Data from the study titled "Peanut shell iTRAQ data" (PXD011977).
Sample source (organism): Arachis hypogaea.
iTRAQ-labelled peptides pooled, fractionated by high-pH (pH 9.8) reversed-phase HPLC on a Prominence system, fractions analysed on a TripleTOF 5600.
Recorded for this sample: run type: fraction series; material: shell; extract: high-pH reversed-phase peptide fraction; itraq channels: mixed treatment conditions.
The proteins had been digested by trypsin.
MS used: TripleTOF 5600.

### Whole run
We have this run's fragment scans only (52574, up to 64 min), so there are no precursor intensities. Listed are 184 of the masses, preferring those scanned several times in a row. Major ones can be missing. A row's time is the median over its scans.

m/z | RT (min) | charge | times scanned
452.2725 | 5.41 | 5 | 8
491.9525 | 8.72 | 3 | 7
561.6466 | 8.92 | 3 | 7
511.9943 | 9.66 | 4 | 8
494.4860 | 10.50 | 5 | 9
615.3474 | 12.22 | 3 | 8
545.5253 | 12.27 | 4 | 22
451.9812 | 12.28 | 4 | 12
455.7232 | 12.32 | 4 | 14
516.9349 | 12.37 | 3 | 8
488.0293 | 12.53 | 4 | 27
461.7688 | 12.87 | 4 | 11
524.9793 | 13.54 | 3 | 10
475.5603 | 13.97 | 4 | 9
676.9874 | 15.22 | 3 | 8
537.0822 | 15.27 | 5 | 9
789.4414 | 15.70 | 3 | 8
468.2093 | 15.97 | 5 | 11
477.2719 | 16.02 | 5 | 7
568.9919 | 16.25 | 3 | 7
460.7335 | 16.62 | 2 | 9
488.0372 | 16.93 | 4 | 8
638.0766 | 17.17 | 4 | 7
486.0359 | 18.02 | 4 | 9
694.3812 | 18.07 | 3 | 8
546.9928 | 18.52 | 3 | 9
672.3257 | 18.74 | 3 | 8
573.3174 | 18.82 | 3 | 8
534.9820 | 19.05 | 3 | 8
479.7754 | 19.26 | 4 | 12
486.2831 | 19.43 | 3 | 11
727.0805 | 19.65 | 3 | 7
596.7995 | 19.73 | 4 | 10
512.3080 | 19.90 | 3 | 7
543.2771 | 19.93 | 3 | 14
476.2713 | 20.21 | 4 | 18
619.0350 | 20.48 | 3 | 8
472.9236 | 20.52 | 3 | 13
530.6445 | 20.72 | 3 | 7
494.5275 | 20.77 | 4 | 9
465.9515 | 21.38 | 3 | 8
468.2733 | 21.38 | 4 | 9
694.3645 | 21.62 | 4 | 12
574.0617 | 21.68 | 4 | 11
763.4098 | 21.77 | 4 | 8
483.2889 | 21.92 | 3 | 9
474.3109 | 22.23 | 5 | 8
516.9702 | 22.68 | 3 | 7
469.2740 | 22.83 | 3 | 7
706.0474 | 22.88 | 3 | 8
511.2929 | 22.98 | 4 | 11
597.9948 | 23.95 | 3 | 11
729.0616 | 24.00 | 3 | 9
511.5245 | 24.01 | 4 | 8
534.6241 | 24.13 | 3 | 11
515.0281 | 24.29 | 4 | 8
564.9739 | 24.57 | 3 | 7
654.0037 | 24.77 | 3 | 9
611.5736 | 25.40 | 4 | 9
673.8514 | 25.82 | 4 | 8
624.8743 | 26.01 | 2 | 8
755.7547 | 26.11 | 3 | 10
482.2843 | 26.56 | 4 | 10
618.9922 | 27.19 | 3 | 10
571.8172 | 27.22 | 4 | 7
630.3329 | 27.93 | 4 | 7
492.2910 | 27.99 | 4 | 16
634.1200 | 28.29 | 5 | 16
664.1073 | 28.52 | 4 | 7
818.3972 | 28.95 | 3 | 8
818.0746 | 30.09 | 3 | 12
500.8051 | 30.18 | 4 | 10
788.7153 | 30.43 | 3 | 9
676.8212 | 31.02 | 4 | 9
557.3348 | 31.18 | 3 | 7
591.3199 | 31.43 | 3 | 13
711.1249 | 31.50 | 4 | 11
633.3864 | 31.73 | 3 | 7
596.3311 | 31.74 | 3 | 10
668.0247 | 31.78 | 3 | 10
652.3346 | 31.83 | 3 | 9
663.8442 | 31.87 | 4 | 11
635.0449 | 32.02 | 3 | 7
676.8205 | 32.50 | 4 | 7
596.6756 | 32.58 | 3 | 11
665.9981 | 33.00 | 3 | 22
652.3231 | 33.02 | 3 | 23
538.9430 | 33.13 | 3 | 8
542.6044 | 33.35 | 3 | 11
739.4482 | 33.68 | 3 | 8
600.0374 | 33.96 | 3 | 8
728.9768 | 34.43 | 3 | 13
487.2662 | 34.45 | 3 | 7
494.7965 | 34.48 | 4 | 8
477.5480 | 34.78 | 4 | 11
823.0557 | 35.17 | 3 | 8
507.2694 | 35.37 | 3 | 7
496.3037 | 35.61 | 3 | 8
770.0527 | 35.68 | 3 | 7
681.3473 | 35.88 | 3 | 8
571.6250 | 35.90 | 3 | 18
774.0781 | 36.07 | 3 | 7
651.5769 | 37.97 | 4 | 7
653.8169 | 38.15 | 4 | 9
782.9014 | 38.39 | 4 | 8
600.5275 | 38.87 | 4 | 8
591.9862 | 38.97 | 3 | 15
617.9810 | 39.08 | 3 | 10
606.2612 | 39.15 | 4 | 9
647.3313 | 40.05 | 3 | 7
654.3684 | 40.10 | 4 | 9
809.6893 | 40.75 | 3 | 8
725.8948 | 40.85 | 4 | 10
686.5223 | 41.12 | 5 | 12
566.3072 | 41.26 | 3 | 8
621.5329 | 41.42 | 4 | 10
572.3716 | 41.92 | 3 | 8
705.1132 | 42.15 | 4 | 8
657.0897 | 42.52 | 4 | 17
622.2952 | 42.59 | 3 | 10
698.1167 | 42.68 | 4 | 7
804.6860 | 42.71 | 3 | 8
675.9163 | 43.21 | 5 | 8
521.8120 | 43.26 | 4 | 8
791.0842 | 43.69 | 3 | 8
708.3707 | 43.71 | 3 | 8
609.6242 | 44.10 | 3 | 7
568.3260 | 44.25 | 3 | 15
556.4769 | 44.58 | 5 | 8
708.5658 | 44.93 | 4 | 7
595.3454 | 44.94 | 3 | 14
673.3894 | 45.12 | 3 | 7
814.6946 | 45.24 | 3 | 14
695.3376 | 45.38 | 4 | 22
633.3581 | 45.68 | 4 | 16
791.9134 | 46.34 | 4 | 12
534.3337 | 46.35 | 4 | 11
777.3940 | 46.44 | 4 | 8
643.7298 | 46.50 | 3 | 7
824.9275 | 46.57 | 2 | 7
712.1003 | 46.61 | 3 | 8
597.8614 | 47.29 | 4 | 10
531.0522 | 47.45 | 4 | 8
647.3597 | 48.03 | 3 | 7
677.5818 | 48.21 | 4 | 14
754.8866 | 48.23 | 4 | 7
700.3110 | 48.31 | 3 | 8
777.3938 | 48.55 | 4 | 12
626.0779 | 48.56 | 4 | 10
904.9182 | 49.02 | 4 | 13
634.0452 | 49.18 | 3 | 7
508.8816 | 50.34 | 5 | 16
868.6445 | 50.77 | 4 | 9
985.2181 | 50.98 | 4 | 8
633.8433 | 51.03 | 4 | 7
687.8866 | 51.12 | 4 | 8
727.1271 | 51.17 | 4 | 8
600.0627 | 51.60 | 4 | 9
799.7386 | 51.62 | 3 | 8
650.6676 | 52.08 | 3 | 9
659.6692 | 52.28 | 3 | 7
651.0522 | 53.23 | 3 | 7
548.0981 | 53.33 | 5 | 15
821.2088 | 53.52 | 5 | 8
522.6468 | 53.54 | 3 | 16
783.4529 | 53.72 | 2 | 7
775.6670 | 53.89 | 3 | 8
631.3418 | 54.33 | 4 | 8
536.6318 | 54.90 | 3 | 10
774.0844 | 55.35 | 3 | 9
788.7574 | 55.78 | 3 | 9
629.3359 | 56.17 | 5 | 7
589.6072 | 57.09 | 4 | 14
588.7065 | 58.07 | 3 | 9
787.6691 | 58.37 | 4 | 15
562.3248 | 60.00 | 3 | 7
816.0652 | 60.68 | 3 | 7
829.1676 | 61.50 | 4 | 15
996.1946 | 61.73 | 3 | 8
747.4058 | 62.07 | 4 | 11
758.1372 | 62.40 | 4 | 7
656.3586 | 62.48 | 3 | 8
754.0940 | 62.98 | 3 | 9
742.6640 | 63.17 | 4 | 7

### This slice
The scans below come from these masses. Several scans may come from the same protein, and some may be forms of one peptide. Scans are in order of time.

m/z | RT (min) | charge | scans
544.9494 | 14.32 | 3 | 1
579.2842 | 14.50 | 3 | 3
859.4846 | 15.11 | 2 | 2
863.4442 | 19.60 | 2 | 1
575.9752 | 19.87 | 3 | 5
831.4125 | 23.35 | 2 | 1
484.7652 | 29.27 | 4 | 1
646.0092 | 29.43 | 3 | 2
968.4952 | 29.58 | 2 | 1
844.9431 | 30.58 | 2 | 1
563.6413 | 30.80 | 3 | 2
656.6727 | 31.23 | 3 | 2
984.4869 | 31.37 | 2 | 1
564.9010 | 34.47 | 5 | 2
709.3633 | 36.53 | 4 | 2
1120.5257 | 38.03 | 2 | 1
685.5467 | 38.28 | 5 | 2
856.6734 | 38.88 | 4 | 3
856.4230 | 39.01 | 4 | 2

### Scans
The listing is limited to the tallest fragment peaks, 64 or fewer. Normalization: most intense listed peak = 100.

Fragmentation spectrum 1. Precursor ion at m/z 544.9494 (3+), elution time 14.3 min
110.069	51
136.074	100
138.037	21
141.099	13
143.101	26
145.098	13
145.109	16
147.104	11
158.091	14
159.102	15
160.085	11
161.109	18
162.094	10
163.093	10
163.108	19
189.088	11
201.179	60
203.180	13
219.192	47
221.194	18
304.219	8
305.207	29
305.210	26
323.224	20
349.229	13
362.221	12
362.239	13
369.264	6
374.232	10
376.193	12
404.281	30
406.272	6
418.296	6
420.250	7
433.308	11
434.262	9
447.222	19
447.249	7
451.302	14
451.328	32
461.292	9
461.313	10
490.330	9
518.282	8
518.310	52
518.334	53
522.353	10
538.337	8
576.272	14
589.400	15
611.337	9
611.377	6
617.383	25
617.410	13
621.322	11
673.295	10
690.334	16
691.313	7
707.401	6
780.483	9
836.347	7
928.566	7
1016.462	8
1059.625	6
Hits: {"(itraq8)-VNVYYNEASGGR": 0.90}
Protein: a variant or close relative of Tubulin beta chain (Ahy_B09g100240, A0A444XW61)
Peak labels:
y4: 376.19
y5: 447.22
y6: 576.27
y9: 1016.46
b1: 404.28
b3: 617.38
y1-17: 158.09
y7-17: 673.30
y8-17: 836.35
a2: 490.33
a3: 589.40
immonium Y: 136.07
intact tag: 305.21

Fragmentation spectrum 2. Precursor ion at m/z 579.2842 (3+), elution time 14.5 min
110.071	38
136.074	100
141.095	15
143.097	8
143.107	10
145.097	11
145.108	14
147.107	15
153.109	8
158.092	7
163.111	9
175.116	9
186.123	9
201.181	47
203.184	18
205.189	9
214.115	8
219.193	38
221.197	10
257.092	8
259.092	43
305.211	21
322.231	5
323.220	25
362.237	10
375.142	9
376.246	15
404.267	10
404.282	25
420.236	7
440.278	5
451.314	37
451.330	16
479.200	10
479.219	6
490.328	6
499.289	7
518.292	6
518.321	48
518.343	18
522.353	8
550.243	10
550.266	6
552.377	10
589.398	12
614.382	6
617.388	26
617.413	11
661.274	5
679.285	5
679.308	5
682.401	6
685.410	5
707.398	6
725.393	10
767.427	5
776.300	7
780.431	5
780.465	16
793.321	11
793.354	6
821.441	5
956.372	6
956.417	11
Hits: {"(itraq8)-VNVYYNEASC(cam)GR": 0.99}
Protein: Tubulin beta chain (Ahy_B09g100240, A0A444XW61)
Peak labels:
y1: 175.12
y4: 479.20
y5: 550.24
y6: 679.29
y7: 793.32
y8: 956.37
b1: 404.28
b2: 518.32
b3: 617.39
b4: 780.47
y1-17: 158.09
y3-17: 375.14
y6-18: 661.27
y7-17: 776.30
a2: 490.33
a3: 589.40
immonium Y: 136.07
intact tag: 305.21

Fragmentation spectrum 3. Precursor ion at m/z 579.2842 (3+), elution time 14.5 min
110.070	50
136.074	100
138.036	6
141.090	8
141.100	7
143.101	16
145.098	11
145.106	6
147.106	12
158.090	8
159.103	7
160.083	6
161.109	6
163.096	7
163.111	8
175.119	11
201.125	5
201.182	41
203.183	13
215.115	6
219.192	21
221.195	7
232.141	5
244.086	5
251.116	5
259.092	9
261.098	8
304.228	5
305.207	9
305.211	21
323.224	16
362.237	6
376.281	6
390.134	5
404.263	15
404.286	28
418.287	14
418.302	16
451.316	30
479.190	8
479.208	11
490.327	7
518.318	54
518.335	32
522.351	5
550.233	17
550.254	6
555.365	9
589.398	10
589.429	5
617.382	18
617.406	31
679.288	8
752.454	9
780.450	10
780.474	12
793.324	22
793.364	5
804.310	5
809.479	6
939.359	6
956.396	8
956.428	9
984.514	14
The same precursor as scan 2 and at about the same time. Recurring here: that scan's b2, b3, b4, y1, y4, y5, y6 and y7.
Hits: {"(itraq8)-VNVYYNEASC(cam)GR": 0.99}
Protein: Tubulin beta chain (Ahy_B09g100240, A0A444XW61)
Peak labels:
y1: 175.12
y2: 232.14
y4: 479.21
y5: 550.23
y6: 679.29
y7: 793.32
y8: 956.40
b1: 404.29
b2: 518.32
b3: 617.38
b4: 780.45
y1-17: 158.09
y2-17: 215.12
y8-17: 939.36
a1: 376.28
a2: 490.33
a3: 589.40
immonium Y: 136.07
intact tag: 305.21

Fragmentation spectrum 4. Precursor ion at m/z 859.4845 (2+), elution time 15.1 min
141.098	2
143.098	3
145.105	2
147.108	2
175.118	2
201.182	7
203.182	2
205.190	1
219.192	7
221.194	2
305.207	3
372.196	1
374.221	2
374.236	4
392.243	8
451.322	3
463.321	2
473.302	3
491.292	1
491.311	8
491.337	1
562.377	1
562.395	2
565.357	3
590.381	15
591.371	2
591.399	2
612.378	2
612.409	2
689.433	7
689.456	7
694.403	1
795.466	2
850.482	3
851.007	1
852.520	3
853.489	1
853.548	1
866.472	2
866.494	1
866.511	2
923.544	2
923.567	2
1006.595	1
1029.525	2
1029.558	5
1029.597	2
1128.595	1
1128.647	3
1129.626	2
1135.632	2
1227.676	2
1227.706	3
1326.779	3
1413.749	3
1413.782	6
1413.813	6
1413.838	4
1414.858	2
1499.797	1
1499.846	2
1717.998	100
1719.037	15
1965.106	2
Hits: {"(itraq8)-SVVVYATENK(itraq8)": 0.99}
Protein: Superoxide dismutase copper chaperone (Ahy_A01g002728, A0A445ER89)
Peak labels:
y1: 451.32
y2: 565.36
y3: 694.40
y4: 795.47
y5: 866.49
y6: 1029.56
y8: 1227.68
y9: 1326.78
b1: 392.24
b2: 491.31
b3: 590.38
b4: 689.46
b5: 852.52
b6: 923.54
b2-18: 473.30
b7-18: 1006.60
b8-18: 1135.63
a2: 463.32
a3: 562.40
precursor-18(2+): 850.48
precursor: 1718.00

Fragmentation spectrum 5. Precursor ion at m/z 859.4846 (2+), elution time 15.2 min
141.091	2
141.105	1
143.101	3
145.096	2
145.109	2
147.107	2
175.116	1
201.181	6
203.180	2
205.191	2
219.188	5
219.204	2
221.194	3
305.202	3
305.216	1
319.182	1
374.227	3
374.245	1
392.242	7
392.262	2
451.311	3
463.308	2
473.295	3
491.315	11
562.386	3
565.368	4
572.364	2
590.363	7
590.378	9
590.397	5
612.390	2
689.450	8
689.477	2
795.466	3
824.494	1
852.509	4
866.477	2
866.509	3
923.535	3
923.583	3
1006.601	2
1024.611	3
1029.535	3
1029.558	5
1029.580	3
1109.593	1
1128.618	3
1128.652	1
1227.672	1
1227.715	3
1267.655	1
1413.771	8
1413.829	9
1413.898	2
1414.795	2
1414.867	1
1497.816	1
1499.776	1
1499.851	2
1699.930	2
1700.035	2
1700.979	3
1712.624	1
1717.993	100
Same precursor as scan 4 and at about the same time. Recurring here: scan 4's b5, b6, y1, y2, y4, y5, y6 and y8.
Hits: {"(itraq8)-SVVVYATENK(itraq8)": 0.99}
Protein: Superoxide dismutase copper chaperone (Ahy_A01g002728, A0A445ER89)
Peak labels:
y1: 451.31
y2: 565.37
y4: 795.47
y5: 866.48
y6: 1029.56
y7: 1128.62
y8: 1227.67
b1: 392.24
b2: 491.32
b3: 590.38
b4: 689.45
b5: 852.51
b6: 923.54
b7: 1024.61
b2-18: 473.30
b3-18: 572.36
b7-18: 1006.60
a3: 562.39
precursor: 1717.99

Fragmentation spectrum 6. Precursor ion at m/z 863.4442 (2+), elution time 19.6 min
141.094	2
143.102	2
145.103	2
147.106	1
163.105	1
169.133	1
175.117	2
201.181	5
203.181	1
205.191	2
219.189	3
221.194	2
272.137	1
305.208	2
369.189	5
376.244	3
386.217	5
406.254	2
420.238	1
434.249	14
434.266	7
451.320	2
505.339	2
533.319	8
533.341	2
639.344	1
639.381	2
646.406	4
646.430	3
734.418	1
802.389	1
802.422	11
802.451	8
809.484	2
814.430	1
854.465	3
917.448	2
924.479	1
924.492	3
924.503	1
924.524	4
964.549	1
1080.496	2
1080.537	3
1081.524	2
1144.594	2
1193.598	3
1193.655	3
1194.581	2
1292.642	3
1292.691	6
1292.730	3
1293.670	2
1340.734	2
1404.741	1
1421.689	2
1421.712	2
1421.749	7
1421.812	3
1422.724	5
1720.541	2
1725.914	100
Hits: {"(itraq8)-EVIYDYGPVPNR": 0.99}
Protein: Aldehyde dehydrogenase domain-containing protein (Ahy_B01g056972, A0A445B037)
Peak labels:
y1: 175.12
y3: 386.22
y7: 802.42
y8: 917.45
y9: 1080.50
y10: 1193.60
y11: 1292.64
b1: 434.25
b2: 533.32
b3: 646.41
b4: 809.48
b5: 924.50
b7: 1144.59
y2-17: 272.14
y3-17: 369.19
a1: 406.25
a2: 505.34
precursor-18(2+): 854.47
precursor: 1725.91

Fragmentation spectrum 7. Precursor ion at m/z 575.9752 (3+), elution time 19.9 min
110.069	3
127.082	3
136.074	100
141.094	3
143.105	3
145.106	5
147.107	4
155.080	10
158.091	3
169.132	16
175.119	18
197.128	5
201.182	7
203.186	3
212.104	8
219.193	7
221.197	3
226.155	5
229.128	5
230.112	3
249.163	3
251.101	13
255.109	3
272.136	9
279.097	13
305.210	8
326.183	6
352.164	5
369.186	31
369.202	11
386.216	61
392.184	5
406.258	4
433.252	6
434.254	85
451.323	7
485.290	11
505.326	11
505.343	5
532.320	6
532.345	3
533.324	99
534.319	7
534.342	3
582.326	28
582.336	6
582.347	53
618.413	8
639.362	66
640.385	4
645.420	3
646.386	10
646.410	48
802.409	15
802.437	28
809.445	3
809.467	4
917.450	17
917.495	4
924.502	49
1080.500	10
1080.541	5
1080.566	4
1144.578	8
Same neutral mass as scan 6, in a different charge state and at about the same time. Recurring here: that scan's b4, b5, b7, y1, y3, y7, y8 and y9.
Hits: {"(itraq8)-EVIYDYGPVPNR": 0.99}
Protein: Aldehyde dehydrogenase domain-containing protein (Ahy_B01g056972, A0A445B037)
Peak labels:
y1: 175.12
y3: 386.22
y4: 485.29
y5: 582.34
y6: 639.36
y7: 802.41
y8: 917.45
y9: 1080.50
b1: 434.25
b2: 533.32
b3: 646.41
b4: 809.47
b5: 924.50
b7: 1144.58
y1-17: 158.09
y2-17: 272.14
y3-17: 369.19
a1: 406.26
a2: 505.33
a3: 618.41
internal-PV-28: 169.13
internal-PV: 197.13
internal-PN: 212.10
internal-YD-28: 251.10
internal-YD: 279.10
internal-IYD: 392.18
immonium Y: 136.07
intact tag: 305.21

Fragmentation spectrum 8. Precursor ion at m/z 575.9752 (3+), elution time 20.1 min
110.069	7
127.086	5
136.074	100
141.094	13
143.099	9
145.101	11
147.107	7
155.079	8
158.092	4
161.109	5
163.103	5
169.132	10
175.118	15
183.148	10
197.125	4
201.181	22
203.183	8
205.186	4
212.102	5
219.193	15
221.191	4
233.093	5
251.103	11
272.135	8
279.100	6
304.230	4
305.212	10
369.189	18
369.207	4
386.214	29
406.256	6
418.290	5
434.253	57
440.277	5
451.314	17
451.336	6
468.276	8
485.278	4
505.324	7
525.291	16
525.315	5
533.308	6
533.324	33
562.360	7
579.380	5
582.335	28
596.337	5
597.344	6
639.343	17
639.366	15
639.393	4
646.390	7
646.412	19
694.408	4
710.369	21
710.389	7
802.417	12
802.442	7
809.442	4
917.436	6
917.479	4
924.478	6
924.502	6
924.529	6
Same precursor as scan 7 and at about the same time. Recurring here: that scan's b5, y1, y3, y4, y5, y6, y7 and y8.
Hits: {"(itraq8)-EVIYDYGPVPNR": 0.99}
Protein: Aldehyde dehydrogenase domain-containing protein (Ahy_B01g056972, A0A445B037)
Peak labels:
y1: 175.12
y3: 386.21
y4: 485.28
y5: 582.34
y6: 639.37
y7: 802.42
y8: 917.44
b1: 434.25
b2: 533.32
b3: 646.41
b5: 924.50
y1-17: 158.09
y2-17: 272.14
y3-17: 369.19
a1: 406.26
a2: 505.32
internal-GP-28: 127.09
internal-GP: 155.08
internal-PN: 212.10
immonium Y: 136.07
intact tag: 305.21

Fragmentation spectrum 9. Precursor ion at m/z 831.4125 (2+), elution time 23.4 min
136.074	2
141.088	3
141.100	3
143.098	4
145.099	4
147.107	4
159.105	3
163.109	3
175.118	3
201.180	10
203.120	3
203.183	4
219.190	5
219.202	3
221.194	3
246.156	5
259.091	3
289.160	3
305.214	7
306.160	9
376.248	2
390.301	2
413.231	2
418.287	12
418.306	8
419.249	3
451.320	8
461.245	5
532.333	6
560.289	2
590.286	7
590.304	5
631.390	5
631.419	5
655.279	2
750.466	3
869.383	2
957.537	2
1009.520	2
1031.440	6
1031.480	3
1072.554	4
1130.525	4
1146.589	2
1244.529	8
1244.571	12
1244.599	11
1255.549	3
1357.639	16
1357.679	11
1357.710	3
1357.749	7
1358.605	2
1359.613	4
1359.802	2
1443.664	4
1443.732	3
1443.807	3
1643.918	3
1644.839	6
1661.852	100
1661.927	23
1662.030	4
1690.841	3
Hits: {"(itraq8)-INVYYN(deam)EATGGR": 0.90}
Protein: a variant or close relative of Tubulin beta chain (Ahy_B09g100240, A0A444XW61)
Peak labels:
y1: 175.12
y3: 289.16
y5: 461.25
y6: 590.29
y9: 1031.44
y10: 1130.53
y11: 1244.57
b2: 532.33
b3: 631.42
b5: 957.54
b6: 1072.55
a1: 390.30
immonium Y: 136.07
intact tag: 305.21

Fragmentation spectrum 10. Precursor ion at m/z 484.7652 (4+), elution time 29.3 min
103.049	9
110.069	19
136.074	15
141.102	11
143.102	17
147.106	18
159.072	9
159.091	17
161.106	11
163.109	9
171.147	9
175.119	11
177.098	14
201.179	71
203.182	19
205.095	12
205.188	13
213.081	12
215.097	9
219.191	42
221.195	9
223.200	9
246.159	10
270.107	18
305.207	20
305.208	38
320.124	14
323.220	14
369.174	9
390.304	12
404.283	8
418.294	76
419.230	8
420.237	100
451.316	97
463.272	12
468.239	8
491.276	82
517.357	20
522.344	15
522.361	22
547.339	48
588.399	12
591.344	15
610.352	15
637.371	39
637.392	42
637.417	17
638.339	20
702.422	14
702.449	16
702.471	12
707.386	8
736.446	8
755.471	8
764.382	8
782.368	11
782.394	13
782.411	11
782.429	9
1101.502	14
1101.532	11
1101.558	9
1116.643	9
Hits: {"(itraq8)-DAFSGFGDVVDAK(itraq8)": 0.99}
Protein: RRM domain-containing protein (Ahy_B04g069176, A0A444ZBU5)
Peak labels:
y1: 451.32
y2: 522.36
y3: 637.39
y4: 736.45
b1: 420.24
b2: 491.28
b3: 638.34
b5: 782.39
b8: 1101.50
b5-18: 764.38
a2: 463.27
a3: 610.35
internal-FGD: 320.12
intact tag: 305.21

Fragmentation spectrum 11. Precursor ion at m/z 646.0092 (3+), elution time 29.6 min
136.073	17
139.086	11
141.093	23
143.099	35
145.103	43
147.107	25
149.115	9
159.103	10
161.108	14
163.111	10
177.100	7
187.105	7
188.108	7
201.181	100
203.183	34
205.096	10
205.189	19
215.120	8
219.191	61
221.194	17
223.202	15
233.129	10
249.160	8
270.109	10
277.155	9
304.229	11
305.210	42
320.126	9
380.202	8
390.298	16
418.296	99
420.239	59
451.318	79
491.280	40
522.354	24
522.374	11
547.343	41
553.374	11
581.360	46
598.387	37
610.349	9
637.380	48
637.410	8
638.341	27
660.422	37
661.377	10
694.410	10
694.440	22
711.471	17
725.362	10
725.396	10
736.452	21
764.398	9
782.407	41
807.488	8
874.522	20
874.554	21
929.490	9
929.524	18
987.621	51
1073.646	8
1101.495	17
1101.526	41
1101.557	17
Same neutral mass as scan 10, at another charge and at about the same time. Shared peaks include scan 10's b2, b3, b5, b8, y1, y2, y3 and y4.
Hits: {"(itraq8)-DAFSGFGDVVDAK(itraq8)": 0.99}
Protein: RRM domain-containing protein (Ahy_B04g069176, A0A444ZBU5)
Peak labels:
y1: 451.32
y2: 522.35
y3: 637.38
y4: 736.45
b1: 420.24
b2: 491.28
b3: 638.34
b5: 782.41
b8: 1101.53
b5-18: 764.40
a3: 610.35
internal-FGD: 320.13

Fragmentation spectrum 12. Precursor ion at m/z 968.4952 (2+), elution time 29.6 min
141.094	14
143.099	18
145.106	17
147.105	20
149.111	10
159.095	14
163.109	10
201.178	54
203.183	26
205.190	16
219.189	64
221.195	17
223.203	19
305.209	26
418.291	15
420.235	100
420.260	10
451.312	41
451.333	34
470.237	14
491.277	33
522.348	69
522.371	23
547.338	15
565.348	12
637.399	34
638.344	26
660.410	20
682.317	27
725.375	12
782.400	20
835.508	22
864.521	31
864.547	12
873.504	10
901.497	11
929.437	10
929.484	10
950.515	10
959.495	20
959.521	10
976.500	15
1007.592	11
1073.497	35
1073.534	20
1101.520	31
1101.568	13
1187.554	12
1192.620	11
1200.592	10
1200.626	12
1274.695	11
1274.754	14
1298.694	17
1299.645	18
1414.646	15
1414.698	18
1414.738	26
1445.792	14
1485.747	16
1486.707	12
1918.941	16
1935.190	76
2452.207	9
The same neutral mass as scan 11, in a different charge state and at about the same time. The peaks in common include scan 11's b1, b2, b3, b5, b8, y1 and y2.
Hits: {"(itraq8)-DAFSGFGDVVDAK(itraq8)": 0.99}
Protein: RRM domain-containing protein (Ahy_B04g069176, A0A444ZBU5)
Peak labels:
y1: 451.31
y2: 522.35
y5: 835.51
y10: 1298.69
b1: 420.24
b2: 491.28
b3: 638.34
b4: 725.38
b5: 782.40
b6: 929.48
b8: 1101.52
b9: 1200.59
b10: 1299.65
b11: 1414.70
precursor-18(2+): 959.52

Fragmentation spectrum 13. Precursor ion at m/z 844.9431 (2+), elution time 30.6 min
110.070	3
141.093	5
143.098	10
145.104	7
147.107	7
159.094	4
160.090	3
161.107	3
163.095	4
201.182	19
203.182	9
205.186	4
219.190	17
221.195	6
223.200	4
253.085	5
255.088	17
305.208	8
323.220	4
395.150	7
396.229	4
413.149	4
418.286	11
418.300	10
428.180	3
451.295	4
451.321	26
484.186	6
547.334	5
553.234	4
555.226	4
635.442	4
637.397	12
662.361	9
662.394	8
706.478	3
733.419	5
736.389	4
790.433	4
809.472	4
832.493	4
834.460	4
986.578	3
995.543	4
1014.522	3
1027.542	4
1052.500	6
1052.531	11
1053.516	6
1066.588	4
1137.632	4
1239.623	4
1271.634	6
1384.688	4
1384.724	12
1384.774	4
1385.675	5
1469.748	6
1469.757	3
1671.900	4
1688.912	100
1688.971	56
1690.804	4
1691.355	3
Hits: {"(itraq8)-LEDAGFDWK(itraq8)": 0.99}
Protein: Aldehyde dehydrogenase domain-containing protein (Ahy_B01g056972, A0A445B037)
Peak labels:
y1: 451.32
y2: 637.40
y6: 1027.54
y8: 1271.63
b1: 418.30
b2: 547.33
b3: 662.36
b4: 733.42
b5: 790.43
b7: 1052.53
precursor: 1688.91
immonium W: 159.09

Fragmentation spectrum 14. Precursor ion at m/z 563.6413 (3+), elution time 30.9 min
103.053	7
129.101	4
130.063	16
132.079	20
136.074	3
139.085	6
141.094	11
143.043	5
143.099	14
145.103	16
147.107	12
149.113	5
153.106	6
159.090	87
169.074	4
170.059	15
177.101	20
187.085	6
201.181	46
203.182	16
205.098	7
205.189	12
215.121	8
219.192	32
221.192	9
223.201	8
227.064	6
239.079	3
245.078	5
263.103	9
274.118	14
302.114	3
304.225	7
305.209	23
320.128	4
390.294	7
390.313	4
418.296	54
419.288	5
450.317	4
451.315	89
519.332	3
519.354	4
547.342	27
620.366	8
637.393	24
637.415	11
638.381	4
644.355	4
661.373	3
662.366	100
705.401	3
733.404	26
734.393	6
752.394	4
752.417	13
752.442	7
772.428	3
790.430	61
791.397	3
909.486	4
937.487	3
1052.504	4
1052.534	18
The same neutral mass as scan 13, in a different charge state and at about the same time. The peaks in common include scan 13's b1, b2, b3, b4, b5, b7, y1 and y2.
Hits: {"(itraq8)-LEDAGFDWK(itraq8)": 0.99}
Protein: Aldehyde dehydrogenase domain-containing protein (Ahy_B01g056972, A0A445B037)
Peak labels:
y1: 451.32
y2: 637.39
y3: 752.42
b1: 418.30
b2: 547.34
b3: 662.37
b4: 733.40
b5: 790.43
b6: 937.49
b7: 1052.53
y2-17: 620.37
b3-18: 644.36
b5-18: 772.43
a2: 519.35
internal-GF-28: 177.10
internal-GF: 205.10
internal-ED-18: 227.06
internal-ED: 245.08
internal-FD: 263.10
internal-DW-28: 274.12
internal-DW: 302.11
immonium W: 159.09
intact tag: 305.21

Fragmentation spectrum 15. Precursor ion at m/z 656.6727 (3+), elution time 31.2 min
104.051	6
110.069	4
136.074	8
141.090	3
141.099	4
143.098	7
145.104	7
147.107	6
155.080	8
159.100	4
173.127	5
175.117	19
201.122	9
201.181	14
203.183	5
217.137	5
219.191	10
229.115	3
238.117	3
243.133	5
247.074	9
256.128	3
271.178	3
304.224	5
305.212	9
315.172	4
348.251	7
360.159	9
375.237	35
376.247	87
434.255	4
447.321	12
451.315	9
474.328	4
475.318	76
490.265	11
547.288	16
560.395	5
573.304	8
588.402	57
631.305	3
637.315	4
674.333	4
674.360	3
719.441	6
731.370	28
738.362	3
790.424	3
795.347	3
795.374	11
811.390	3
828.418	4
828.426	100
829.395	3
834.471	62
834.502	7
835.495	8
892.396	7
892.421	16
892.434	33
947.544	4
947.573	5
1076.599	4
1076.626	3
Hits: {"(itraq8)-AVLMDLEPGTM(ox)DSIR": 0.50, "(itraq8)-AVLMDLEPGTM(ox)DSLR": 0.50}
Protein: a variant or close relative of Tubulin beta chain (Ahy_B09g100240, A0A444XW61)
Peak labels for the leading candidate:
y1: 175.12
y3: 375.24
y4: 490.27
y7: 795.37
y8: 892.42
b1: 376.25
b2: 475.32
b3: 588.40
b4: 719.44
b5: 834.47
b6: 947.54
b7: 1076.60
y2-17: 271.18
y7-64: 731.37
y8-64: 828.42
a1: 348.25
a2: 447.32
internal-PG: 155.08
internal-SI-28: 173.13
internal-SI: 201.12
internal-PGT-18: 238.12
internal-LE: 243.13
internal-MD: 247.07
internal-PGT: 256.13
internal-LMD: 360.16
immonium M: 104.05
intact tag: 305.21

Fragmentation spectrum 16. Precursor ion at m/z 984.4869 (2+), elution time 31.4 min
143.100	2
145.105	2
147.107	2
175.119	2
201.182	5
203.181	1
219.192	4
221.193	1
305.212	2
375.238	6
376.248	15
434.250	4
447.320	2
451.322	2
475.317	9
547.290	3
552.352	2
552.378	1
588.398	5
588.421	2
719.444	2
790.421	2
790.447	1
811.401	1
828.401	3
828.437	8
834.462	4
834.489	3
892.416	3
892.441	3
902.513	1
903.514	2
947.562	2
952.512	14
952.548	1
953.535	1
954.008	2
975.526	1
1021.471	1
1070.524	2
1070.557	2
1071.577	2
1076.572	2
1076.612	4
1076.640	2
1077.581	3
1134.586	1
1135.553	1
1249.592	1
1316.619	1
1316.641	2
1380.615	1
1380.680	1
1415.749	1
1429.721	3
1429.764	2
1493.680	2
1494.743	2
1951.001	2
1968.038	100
Hits: {"(itraq8)-AVLMDLEPGTM(ox)DSIR": 0.50, "(itraq8)-AVLMDLEPGTM(ox)DSLR": 0.50}
Protein: a variant or close relative of Tubulin beta chain (Ahy_B09g100240, A0A444XW61)
Peak labels for the leading candidate:
y1: 175.12
y3: 375.24
y8: 892.42
y9: 1021.47
y11: 1249.59
y12: 1380.62
y13: 1493.68
b1: 376.25
b2: 475.32
b3: 588.40
b4: 719.44
b5: 834.46
b6: 947.56
b7: 1076.61
y12-64: 1316.62
a2: 447.32
precursor-64(2+): 952.51
intact tag: 305.21

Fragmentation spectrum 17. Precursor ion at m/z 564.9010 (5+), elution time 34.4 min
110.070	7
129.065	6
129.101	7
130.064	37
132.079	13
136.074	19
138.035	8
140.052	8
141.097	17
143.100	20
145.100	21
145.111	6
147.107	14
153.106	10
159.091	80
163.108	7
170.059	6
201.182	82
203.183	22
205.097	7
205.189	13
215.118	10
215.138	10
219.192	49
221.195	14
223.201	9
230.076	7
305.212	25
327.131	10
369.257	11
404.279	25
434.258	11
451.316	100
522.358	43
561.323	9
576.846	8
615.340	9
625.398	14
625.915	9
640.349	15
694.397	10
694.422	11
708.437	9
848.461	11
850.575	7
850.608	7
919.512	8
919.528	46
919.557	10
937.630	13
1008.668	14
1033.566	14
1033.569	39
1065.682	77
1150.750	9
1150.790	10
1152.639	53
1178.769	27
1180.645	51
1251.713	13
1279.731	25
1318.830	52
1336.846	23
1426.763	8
Hits: {"(itraq8)-VFRPDNFVFGQSGAGNNWAK(itraq8) as its M+1 isotope": 0.70, "(itraq8)-VFRPDNFVFGQSGAGN(deam)NWAK(itraq8)": 0.10, "(itraq8)-VFRPDNFVFGQSGAGNN(deam)WAK(itraq8)": 0.10}
Protein: a variant or close relative of Tubulin beta chain (Ahy_B09g100240, A0A444XW61)
Peak labels for the leading candidate:
y1: 451.32
y2: 522.36
y3: 708.44
b1: 404.28
b5: 919.53
b6: 1033.57
b7: 1180.65
b8: 1279.73
b8(2+): 640.35
b9: 1426.76
y5-17: 919.51
a7: 1152.64
a8: 1251.71
internal-PDN: 327.13
immonium W: 159.09
intact tag: 305.21

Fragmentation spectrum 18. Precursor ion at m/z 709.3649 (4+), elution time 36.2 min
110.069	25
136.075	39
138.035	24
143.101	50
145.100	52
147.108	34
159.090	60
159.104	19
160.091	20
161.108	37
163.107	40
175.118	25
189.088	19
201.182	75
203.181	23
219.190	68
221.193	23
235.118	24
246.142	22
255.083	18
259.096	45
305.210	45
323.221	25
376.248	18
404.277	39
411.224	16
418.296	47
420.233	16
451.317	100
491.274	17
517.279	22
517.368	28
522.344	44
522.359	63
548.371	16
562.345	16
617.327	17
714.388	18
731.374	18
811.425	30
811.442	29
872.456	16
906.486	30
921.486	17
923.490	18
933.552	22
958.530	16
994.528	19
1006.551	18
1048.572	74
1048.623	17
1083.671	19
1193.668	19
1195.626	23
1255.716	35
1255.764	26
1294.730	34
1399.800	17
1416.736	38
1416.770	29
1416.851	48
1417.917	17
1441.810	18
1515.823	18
Hits: {"(itraq8)-IFRPDN(deam)FVFGQSGAGNNWAK(itraq8)": 0.70, "(itraq8)-IFR(cit)PDNFVFGQSGAGNNWAK(itraq8)": 0.05}
Protein: Tubulin beta chain (Ahy_B09g100240, A0A444XW61), if the peptide is right
Peak labels for the leading candidate:
y1: 451.32
y2: 522.36
b1: 418.30
b5: 933.55
b6: 1048.57
b7: 1195.63
b8: 1294.73
b14(2+): 921.49
y13-18(2+): 811.43
immonium W: 159.09
immonium W M+1: 160.09

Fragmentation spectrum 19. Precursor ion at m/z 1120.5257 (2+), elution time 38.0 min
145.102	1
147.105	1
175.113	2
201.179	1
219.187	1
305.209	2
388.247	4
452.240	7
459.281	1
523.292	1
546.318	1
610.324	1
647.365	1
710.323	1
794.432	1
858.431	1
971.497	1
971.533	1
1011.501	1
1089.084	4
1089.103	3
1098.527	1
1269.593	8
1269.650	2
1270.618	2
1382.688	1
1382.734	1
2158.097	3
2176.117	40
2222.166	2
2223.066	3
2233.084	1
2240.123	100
Hits: {"(itraq8)-MACTFIGNSTSIQEMFR": 0.90}
Protein: a variant or close relative of Tubulin beta chain (Ahy_B09g100240, A0A444XW61)
Peak labels:
y5: 710.32
y8: 1011.50
y9: 1098.53
y11: 1269.59
y12: 1382.69
b5: 858.43
b6: 971.50

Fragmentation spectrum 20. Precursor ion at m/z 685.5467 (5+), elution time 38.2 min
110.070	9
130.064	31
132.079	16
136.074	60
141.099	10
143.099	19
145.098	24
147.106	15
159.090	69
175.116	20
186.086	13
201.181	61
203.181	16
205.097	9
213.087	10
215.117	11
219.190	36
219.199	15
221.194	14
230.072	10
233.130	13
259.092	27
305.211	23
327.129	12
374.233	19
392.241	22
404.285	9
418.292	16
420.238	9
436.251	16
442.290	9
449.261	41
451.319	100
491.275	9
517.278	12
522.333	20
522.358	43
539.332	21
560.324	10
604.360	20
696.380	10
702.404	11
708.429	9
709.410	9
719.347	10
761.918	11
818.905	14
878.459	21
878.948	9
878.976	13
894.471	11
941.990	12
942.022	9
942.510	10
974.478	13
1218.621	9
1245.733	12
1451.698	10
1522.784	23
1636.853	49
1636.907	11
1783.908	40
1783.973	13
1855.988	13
Hits: {"(itraq8)-SGPYGQIFRPDNFVFGQSGAGNNWAK(itraq8) as its M+1 isotope": 0.25, "(itraq8)-SGPYGQIFRPDNFVFGQSGAGNN(deam)WAK(itraq8)": 0.20, "(itraq8)-SGPYGQIFRPDNFVFGQSGAGN(deam)NWAK(itraq8)": 0.20, "(itraq8)-SGPYGQIFRPDNFVFGQ(deam)SGAGNNWAK(itraq8)": 0.15}
Protein: Tubulin beta chain (Ahy_B09g100240, A0A444XW61)
Peak labels for the leading candidate:
y1: 451.32
y2: 522.36
y3: 708.43
b1: 392.24
b2: 449.26
b6: 894.47
b11: 1522.78
b12: 1636.85
b13: 1783.91
b14(2+): 941.99
internal-GAG: 186.09
internal-PDN: 327.13
immonium Y: 136.07
immonium W: 159.09
intact tag: 305.21

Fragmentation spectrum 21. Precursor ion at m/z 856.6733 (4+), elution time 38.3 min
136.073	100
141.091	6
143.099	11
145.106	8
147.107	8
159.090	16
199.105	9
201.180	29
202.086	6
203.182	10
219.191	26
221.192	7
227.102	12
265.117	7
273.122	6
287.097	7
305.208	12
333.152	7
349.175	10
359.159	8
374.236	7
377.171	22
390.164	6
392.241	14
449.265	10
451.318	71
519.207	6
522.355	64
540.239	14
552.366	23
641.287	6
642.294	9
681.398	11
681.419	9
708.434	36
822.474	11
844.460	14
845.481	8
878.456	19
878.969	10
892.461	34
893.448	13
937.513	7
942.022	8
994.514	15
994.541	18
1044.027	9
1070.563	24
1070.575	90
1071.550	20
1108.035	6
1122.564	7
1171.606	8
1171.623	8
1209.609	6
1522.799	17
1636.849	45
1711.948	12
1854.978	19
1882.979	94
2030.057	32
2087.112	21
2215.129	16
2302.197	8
Hits: {"(itraq8)-SGPYGQIFRPDNFVFGQSGAGN(deam)NWAK(itraq8)": 0.85, "(itraq8)-SGPYGQIFRPDNFVFGQSGAGNN(deam)WAK(itraq8)": 0.15}
Protein: Tubulin beta chain (Ahy_B09g100240, A0A444XW61)
Peak labels for the leading candidate:
y1: 451.32
y2: 522.36
y3: 708.43
y4: 822.47
y5: 937.51
y6: 994.51
y8: 1122.56
y9: 1209.61
b1: 392.24
b2: 449.27
b11: 1522.80
b12: 1636.85
b13(2+): 892.46
b14: 1882.98
b15: 2030.06
b16(2+): 1044.03
b17: 2215.13
b18: 2302.20
a14: 1854.98
internal-GN(deam)N: 287.10
immonium Y: 136.07
immonium W: 159.09

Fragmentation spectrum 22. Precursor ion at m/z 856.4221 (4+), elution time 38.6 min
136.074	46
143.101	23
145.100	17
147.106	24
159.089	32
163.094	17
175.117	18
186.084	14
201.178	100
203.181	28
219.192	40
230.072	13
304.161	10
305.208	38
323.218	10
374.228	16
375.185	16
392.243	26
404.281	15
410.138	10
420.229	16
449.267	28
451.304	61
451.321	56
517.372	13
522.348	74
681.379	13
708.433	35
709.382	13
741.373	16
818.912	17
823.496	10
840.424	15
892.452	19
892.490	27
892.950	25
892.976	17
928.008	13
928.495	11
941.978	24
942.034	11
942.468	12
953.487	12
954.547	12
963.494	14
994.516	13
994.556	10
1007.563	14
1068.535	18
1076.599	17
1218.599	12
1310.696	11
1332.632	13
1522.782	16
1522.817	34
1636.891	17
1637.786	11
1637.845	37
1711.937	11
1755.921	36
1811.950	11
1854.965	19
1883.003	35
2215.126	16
Relative to scan 21, the neutral mass is about 1.00 Da lighter. The peaks in common include scan 21's b2, b11, b13(2+), b14, b17, y1, y2 and y3.
Hits: {"(itraq8)-SGPYGQIFRPDNFVFGQSGAGNNWAK(itraq8)": 0.99}
Protein: Tubulin beta chain (Ahy_B09g100240, A0A444XW61)
Peak labels:
y1: 451.32
y2: 522.35
y3: 708.43
b1: 392.24
b2: 449.27
b4: 709.38
b7: 1007.56
b9: 1310.70
b11: 1522.78
b12(2+): 818.91
b13(2+): 892.45
b14: 1883.00
b14(2+): 941.98
b17: 2215.13
y15-17(2+): 942.47
a14: 1854.97
immonium Y: 136.07
b13(2+) M+1: 892.95

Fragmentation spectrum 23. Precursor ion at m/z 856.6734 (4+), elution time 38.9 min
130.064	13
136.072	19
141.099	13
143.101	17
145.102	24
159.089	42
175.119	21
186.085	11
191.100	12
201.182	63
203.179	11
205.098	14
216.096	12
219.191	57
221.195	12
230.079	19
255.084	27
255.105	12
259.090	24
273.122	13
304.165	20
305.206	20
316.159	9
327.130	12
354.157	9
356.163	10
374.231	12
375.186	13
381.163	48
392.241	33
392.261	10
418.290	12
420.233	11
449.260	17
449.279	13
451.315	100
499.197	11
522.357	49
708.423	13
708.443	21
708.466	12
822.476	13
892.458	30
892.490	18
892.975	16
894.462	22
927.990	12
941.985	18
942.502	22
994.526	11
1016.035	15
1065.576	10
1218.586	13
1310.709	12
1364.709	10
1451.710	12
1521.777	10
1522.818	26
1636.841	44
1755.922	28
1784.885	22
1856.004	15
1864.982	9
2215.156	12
The same precursor as scan 21. The peaks in common include that scan's b12, b13(2+), b17, y1, y2, y3, y4 and y6.
Hits: {"(itraq8)-SGPYGQIFRPDNFVFGQSGAGN(deam)NWAK(itraq8)": 0.95}
Protein: Tubulin beta chain (Ahy_B09g100240, A0A444XW61)
Peak labels:
y1: 451.32
y2: 522.36
y3: 708.44
y4: 822.48
y6: 994.53
y7: 1065.58
b1: 392.24
b2: 449.26
b6: 894.46
b9: 1310.71
b11: 1522.82
b12: 1636.84
b13(2+): 892.46
b14(2+): 941.99
b17: 2215.16
b24(2+): 1451.71
b14-18: 1864.98
internal-SGA: 216.10
internal-VFG: 304.17
internal-PDN: 327.13
immonium W: 159.09

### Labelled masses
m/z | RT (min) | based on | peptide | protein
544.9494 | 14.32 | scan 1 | (itraq8)-VNVYYNEASGGR | a variant or close relative of Tubulin beta chain (A0A444XW61)
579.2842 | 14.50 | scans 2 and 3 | (itraq8)-VNVYYNEASC(cam)GR | Tubulin beta chain (A0A444XW61)
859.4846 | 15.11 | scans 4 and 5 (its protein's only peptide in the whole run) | (itraq8)-SVVVYATENK(itraq8) | Superoxide dismutase copper chaperone (A0A445ER89) (rests on one peptide)
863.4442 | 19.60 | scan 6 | (itraq8)-EVIYDYGPVPNR | Aldehyde dehydrogenase domain-containing protein (A0A445B037)
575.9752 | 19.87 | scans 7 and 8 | (itraq8)-EVIYDYGPVPNR | Aldehyde dehydrogenase domain-containing protein (A0A445B037)
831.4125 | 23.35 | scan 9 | (itraq8)-INVYYN(deam)EATGGR | a variant or close relative of Tubulin beta chain (A0A444XW61)
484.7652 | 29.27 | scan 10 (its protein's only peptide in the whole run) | (itraq8)-DAFSGFGDVVDAK(itraq8) | RRM domain-containing protein (A0A444ZBU5) (rests on one peptide)
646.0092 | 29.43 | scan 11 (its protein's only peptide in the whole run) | (itraq8)-DAFSGFGDVVDAK(itraq8) | RRM domain-containing protein (A0A444ZBU5) (rests on one peptide)
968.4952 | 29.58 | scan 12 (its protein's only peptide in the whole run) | (itraq8)-DAFSGFGDVVDAK(itraq8) | RRM domain-containing protein (A0A444ZBU5) (rests on one peptide)
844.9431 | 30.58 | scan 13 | (itraq8)-LEDAGFDWK(itraq8) | Aldehyde dehydrogenase domain-containing protein (A0A445B037)
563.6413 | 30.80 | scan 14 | (itraq8)-LEDAGFDWK(itraq8) | Aldehyde dehydrogenase domain-containing protein (A0A445B037)
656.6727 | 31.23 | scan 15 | (itraq8)-AVLMDLEPGTM(ox)DSIR (I or L uncertain) | a variant or close relative of Tubulin beta chain (A0A444XW61)
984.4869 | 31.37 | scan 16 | (itraq8)-AVLMDLEPGTM(ox)DSIR (I or L uncertain) | a variant or close relative of Tubulin beta chain (A0A444XW61)
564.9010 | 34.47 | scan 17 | (itraq8)-VFRPDNFVFGQSGAGNNWAK(itraq8) as its M+1 isotope (uncertain) | a variant or close relative of Tubulin beta chain (A0A444XW61)
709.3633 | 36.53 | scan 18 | (itraq8)-IFRPDN(deam)FVFGQSGAGNNWAK(itraq8) (uncertain) | Tubulin beta chain (A0A444XW61), if the peptide is right
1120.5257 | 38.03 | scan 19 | (itraq8)-MACTFIGNSTSIQEMFR | a variant or close relative of Tubulin beta chain (A0A444XW61)
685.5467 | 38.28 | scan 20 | (itraq8)-SGPYGQIFRPDNFVFGQSGAGNNWAK(itraq8) as its M+1 isotope (modification uncertain) | Tubulin beta chain (A0A444XW61)
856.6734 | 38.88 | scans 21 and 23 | (itraq8)-SGPYGQIFRPDNFVFGQSGAGN(deam)NWAK(itraq8) | Tubulin beta chain (A0A444XW61)
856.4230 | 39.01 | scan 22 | (itraq8)-SGPYGQIFRPDNFVFGQSGAGNNWAK(itraq8) | Tubulin beta chain (A0A444XW61)

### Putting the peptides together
- Scans 1, 2, 3, 9, 15, 16, 17, 19, 20, 21, 22 and 23: 7 peptides of Tubulin beta chain (Ahy_B09g100240, A0A444XW61) or of its close relatives. Scan 18 may belong here too.
- Scans 6, 7, 8, 13 and 14: 2 peptides of Aldehyde dehydrogenase domain-containing protein (Ahy_B01g056972, A0A445B037). These scans cover residues 297-305 and 534-545 of its 552 residues.